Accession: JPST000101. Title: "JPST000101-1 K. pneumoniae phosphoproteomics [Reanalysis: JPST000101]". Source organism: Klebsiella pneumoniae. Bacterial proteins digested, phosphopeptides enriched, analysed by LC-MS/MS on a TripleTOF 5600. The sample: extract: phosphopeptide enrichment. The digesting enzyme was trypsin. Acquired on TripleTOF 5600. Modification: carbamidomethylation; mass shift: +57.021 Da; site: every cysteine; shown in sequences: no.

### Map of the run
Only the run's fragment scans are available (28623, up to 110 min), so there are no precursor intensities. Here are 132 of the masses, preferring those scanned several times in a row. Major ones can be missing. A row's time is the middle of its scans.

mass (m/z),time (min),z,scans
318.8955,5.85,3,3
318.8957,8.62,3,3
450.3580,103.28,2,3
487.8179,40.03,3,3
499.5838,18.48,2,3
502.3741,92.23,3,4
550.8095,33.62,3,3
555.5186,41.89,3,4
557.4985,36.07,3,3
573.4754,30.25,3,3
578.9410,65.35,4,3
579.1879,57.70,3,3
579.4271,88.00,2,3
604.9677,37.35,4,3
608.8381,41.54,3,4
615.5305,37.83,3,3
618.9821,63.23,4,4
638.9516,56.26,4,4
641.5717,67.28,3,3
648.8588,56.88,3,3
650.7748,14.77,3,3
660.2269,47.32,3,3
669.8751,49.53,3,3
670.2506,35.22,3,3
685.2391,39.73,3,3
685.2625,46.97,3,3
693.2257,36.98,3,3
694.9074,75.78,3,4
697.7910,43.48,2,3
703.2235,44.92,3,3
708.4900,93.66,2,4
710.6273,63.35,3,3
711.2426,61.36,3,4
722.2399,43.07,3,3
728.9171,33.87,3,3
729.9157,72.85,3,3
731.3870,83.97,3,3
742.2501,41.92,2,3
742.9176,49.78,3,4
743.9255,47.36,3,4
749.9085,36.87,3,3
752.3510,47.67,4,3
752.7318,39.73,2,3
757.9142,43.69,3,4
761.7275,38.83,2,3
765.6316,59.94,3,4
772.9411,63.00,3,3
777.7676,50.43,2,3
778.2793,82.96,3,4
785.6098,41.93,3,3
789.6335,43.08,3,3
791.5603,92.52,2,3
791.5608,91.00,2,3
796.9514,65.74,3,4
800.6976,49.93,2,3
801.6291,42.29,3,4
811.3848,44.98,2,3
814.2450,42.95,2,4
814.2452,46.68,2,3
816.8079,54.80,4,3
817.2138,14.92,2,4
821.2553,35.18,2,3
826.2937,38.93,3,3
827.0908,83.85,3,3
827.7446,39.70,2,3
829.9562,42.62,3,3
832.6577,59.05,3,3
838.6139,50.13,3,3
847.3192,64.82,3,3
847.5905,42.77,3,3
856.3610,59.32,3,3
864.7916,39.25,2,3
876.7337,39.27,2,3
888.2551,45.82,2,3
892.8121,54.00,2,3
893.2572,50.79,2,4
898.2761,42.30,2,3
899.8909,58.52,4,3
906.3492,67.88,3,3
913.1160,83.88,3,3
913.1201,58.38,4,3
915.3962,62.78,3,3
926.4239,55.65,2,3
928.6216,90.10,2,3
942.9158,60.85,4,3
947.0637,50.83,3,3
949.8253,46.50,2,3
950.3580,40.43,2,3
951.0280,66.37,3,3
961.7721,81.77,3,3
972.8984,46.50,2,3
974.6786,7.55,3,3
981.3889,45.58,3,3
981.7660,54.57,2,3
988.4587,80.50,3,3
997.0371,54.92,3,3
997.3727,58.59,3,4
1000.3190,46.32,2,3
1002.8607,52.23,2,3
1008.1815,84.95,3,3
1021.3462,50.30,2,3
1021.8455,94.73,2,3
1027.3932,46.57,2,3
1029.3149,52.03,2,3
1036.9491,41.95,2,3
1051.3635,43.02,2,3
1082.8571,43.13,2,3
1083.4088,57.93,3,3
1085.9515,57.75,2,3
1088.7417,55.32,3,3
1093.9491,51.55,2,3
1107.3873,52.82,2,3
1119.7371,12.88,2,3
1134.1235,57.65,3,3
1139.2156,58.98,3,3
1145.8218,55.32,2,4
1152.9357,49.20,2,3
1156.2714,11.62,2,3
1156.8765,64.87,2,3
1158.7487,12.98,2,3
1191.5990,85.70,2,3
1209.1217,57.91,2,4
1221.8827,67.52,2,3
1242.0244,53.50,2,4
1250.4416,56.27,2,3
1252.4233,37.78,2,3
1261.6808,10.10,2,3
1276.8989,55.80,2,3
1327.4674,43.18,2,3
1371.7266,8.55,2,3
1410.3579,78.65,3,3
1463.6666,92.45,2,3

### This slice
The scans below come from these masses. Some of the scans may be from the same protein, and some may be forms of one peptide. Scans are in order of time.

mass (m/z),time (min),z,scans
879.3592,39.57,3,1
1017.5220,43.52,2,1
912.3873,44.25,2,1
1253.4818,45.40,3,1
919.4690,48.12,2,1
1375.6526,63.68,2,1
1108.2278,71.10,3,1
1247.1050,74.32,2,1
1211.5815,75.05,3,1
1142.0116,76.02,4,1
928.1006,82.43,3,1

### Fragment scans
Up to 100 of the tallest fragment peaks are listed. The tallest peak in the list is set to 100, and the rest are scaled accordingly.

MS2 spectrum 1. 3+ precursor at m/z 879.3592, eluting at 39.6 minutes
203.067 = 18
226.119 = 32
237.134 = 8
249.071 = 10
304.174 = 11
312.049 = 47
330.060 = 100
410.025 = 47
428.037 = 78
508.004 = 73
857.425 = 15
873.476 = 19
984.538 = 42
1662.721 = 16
Best hit: RFHTLSGGKPQMEGADDY(ph)TESDD [unlikely] or RFHTLSGGKPQMEGADDYT(ph)ESDD [unlikely] or RFHTLSGGKPQMEGADDYTES(ph)DD [unlikely]
Peak identities for the leading candidate: {"249.071": "y2", "304.174": "b2", "984.538": "b9"}

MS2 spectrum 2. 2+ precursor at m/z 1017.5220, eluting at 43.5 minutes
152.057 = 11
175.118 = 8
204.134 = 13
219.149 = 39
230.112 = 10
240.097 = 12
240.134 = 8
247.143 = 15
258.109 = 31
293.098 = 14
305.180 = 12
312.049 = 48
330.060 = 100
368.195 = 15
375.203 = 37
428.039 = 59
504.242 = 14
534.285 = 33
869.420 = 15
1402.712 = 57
Best hit: FVQEKPGAECQLLGTATGK [probable]
Peak identities: {"204.134": "y2", "219.149": "a2", "230.112": "internal-GTA", "240.097": "internal-QE-18", "247.143": "b2", "258.109": "internal-QE", "305.180": "y3", "375.203": "b3", "504.242": "b4", "534.285": "y6", "1402.712": "y14"}

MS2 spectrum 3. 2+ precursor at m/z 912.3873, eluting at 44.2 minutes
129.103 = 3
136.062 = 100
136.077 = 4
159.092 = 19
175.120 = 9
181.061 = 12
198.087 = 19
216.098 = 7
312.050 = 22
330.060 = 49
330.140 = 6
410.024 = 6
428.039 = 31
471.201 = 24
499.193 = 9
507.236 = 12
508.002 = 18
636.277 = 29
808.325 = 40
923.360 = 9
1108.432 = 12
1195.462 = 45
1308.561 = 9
Best hit: QSNWLSGQN(deam)GDEGGSMR [confident]
Peak identities: {"159.092": "imm W", "175.120": "y1", "198.087": "b2-18", "216.098": "b2", "330.140": "b3", "499.193": "b4-17", "507.236": "y5", "636.277": "y6", "808.325": "y8", "923.360": "y9", "1108.432": "y11", "1195.462": "y12", "1308.561": "y13"}

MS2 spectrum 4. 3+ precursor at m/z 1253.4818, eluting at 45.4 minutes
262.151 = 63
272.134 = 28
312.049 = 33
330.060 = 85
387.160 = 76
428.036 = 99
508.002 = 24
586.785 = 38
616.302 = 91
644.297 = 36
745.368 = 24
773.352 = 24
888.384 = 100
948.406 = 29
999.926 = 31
Best hit: RDDTWVDEGEY(ph)EDDEEEYDDEEAARPQESR at M+1 [possible] or RDDTWVDEGEYEDDEEEY(ph)DDEEAARPQESR at M+1 [unlikely]
Peak identities for the leading candidate: {"262.151": "y2", "272.134": "b2", "387.160": "b3", "586.785": "y10^2", "616.302": "y5", "644.297": "y11^2", "773.352": "b6", "888.384": "b7"}

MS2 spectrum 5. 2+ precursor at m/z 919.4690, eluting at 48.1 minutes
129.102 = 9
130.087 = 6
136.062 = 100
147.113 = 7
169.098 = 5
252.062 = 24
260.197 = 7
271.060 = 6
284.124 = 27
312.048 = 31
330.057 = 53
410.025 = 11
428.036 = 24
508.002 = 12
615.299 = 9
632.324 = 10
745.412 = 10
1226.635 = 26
Best hit: LTPADNPNAQAIQDELK [probable]
Peak identities: {"129.102": "y1-18", "130.087": "y1-17", "147.113": "y1", "260.197": "y2", "615.299": "y5-17", "632.324": "y5", "745.412": "y6", "1226.635": "y11"}

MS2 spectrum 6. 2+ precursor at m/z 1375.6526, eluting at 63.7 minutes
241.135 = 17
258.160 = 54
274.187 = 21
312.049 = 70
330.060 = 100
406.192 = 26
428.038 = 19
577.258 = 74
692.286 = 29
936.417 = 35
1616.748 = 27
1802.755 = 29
Best hit: WVEGLTFIGESASGHQILMDGNSGDK at M+2 [possible]
Peak identities: {"258.160": "a2", "406.192": "y4", "577.258": "y6", "692.286": "y7", "936.417": "y9", "1616.748": "y16"}

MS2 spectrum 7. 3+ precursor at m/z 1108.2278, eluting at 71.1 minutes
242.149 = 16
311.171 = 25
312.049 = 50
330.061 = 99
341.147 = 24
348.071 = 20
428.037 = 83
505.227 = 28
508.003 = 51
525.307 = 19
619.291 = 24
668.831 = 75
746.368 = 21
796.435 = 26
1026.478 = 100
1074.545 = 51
Best hit: DDVRPLNTDPNVLVM(ox)PADGVISQLGAIENDK at M+1 [possible]
Peak identities: {"242.149": "internal-QL", "311.171": "internal-PNV", "341.147": "internal-PADG", "505.227": "y4", "619.291": "b11^2", "668.831": "b12^2", "746.368": "y7", "1026.478": "b9", "1074.545": "y10"}

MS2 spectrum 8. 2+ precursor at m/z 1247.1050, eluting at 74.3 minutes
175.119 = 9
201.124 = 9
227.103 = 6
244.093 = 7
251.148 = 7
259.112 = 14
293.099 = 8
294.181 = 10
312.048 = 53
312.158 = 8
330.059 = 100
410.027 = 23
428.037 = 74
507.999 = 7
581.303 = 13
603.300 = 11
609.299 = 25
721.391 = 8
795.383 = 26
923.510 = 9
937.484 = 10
Best hit: GSDVLHWAEGELYVTDNEIAFK [possible]
Peak identities: {"294.181": "y2", "581.303": "a6", "609.299": "b6", "721.391": "y6", "795.383": "b7"}

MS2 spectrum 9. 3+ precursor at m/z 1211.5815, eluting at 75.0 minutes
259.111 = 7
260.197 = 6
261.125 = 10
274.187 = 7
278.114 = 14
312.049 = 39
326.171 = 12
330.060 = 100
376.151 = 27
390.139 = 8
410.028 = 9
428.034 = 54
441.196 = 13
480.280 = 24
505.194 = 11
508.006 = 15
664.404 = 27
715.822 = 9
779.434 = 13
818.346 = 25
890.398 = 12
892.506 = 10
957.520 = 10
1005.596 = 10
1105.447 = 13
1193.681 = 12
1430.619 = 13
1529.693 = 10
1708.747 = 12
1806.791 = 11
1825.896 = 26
Best hit: YNPEVDTAPHSAFYDVPYDEQTSLLDALGYIK at M+1 [likely] or YN(deam)PEVDTAPHSAFYDVPYDEQTSLLDALGYIK [unlikely]
Peak identities for the leading candidate: {"260.197": "y2", "278.114": "b2", "326.171": "internal-PEV", "376.151": "internal-PYD", "441.196": "internal-PEVD", "480.280": "y4", "505.194": "internal-PYDE", "664.404": "y6", "779.434": "y7", "890.398": "b8", "892.506": "y8", "1005.596": "y9", "1193.681": "y11", "1806.791": "b16", "1825.896": "y16"}

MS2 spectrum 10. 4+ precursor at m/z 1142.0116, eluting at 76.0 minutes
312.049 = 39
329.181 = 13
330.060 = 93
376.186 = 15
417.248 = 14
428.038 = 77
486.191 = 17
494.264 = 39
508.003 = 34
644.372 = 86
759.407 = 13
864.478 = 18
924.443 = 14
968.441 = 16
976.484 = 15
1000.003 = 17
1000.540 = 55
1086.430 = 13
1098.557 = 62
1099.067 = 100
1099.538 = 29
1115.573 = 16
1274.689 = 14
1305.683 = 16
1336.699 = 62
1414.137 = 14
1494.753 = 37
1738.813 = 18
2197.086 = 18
Best hit: IQSGGCAIHCQDCSIS(ph)QLCIPFTLNEHELDQLDNIIER at M+1 [unlikely] or IQSGGCAIHCQDCS(ph)ISQLCIPFTLNEHELDQLDNIIER at M+1 [unlikely] or IQSGGCAIHCQDCS(ph)ISQ(deam)LCIPFTLNEHELDQLDNIIER [unlikely] or IQSGGCAIHCQ(deam)DCS(ph)ISQLCIPFTLNEHELDQLDNIIER [unlikely]
Peak identities for the leading candidate: {"329.181": "b3", "417.248": "y3", "644.372": "y5", "759.407": "y6", "924.443": "b9", "976.484": "y16^2", "1000.540": "y8", "1098.557": "y18^2", "1099.067": "y18^2 13C", "1115.573": "y9", "1494.753": "y12"}

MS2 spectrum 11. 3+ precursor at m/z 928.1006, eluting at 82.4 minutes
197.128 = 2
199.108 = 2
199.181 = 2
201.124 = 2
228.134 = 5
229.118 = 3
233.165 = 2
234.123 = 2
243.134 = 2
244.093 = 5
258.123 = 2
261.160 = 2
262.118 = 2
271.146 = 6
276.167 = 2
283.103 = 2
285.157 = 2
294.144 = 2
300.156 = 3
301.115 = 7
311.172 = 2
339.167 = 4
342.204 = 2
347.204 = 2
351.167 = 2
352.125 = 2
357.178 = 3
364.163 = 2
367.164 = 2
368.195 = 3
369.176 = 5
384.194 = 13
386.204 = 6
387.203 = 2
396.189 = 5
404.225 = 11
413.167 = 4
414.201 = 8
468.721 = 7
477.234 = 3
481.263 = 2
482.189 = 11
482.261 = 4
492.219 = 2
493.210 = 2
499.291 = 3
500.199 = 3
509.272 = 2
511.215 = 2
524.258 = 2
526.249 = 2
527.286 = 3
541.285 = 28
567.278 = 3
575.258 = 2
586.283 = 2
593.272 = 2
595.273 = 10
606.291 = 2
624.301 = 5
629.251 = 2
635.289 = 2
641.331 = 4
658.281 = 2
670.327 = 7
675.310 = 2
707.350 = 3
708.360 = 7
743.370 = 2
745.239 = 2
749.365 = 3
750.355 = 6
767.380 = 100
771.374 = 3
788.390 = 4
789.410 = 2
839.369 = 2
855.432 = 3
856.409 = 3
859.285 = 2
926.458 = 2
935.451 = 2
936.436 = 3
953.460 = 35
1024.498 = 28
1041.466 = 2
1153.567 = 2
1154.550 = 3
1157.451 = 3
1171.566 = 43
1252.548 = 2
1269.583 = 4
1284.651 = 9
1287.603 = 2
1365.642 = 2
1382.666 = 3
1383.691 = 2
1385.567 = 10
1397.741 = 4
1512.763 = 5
Best hit: LGGGELNFS(ph)SDIDLIFAWPEHGATR [possible] or LGGGELNFSS(ph)DIDLIFAWPEHGATR [possible]
Peak identities for the leading candidate: {"201.124": "internal-DI-28", "228.134": "b3", "229.118": "internal-DI", "233.165": "internal-IF-28", "234.123": "internal-NF-28", "243.134": "internal-EL", "244.093": "internal-GGE", "258.123": "internal-AW", "261.160": "internal-IF", "262.118": "internal-NF", "271.146": "y5^2", "276.167": "y2", "285.157": "b4", "300.156": "internal-GEL", "301.115": "internal-GGGE", "339.167": "internal-ELN-18", "342.204": "internal-IDL", "347.204": "y3", "357.178": "internal-ELN", "364.163": "internal-PEH", "384.194": "y7^2", "386.204": "a5", "387.203": "y4-17", "396.189": "b5-18", "404.225": "y4", "414.201": "b5", "468.721": "y8-17^2", "477.234": "y8^2", "492.219": "internal-PEHGA", "499.291": "a6", "509.272": "b6-18", "524.258": "y5-17", "527.286": "b6", "541.285": "y5", "586.283": "y10^2", "593.272": "internal-PEHGAT", "624.301": "b7-17", "641.331": "b7", "670.327": "y6", "749.365": "y7-18", "750.355": "y7-17", "767.380": "y7", "771.374": "b8-17", "788.390": "b8", "935.451": "y8-18", "936.436": "y8-17", "953.460": "y8", "1024.498": "y9", "1154.550": "y10-17", "1157.451": "b11", "1171.566": "y10", "1269.583": "y22-17^2", "1284.651": "y11", "1385.567": "b13", "1397.741": "y12", "1512.763": "y13"}

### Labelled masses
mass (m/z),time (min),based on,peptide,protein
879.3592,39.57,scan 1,RFHTLSGGKPQMEGADDY(ph)TESDD (only a guess),"yifE, if the peptide is right"
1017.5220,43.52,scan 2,FVQEKPGAECQLLGTATGK,Membrane protein (A0A8D6JP39)
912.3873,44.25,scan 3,QSNWLSGQN(deam)GDEGGSMR,Membrane protein (A0A8D6JP39)
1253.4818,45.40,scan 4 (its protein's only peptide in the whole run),RDDTWVDEGEY(ph)EDDEEEYDDEEAARPQESR at M+1 (site uncertain),ftsK (rests on one peptide)
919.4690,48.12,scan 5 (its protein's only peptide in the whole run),LTPADNPNAQAIQDELK,Phospholipid-binding lipoprotein MlaA (A0A422ZPW9) (rests on one peptide)
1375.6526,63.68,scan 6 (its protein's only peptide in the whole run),WVEGLTFIGESASGHQILMDGNSGDK at M+2 (uncertain),"yhfA, if the peptide is right (rests on one peptide)"
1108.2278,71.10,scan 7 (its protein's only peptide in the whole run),DDVRPLNTDPNVLVM(ox)PADGVISQLGAIENDK at M+1 (uncertain),"psd, if the peptide is right (rests on one peptide)"
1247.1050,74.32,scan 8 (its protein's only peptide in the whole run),GSDVLHWAEGELYVTDNEIAFK (uncertain),"DM13 domain-containing protein (A0A5C2FT53), if the peptide is right (rests on one peptide)"
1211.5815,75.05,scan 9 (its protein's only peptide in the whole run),YNPEVDTAPHSAFYDVPYDEQTSLLDALGYIK at M+1 (uncertain),frdB (rests on one peptide)
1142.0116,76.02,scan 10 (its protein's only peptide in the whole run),IQSGGCAIHCQDCSIS(ph)QLCIPFTLNEHELDQLDNIIER at M+1 (only a guess),"fnr, if the peptide is right (rests on one peptide)"
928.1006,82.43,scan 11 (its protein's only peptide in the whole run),LGGGELNFS(ph)SDIDLIFAWPEHGATR (site uncertain),glnE (rests on one peptide)

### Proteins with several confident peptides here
- Scans 2 and 3: 2 peptides of Membrane protein (KPZU09_46710, A0A8D6JP39). These scans cover residues 38-73 of its 121 residues.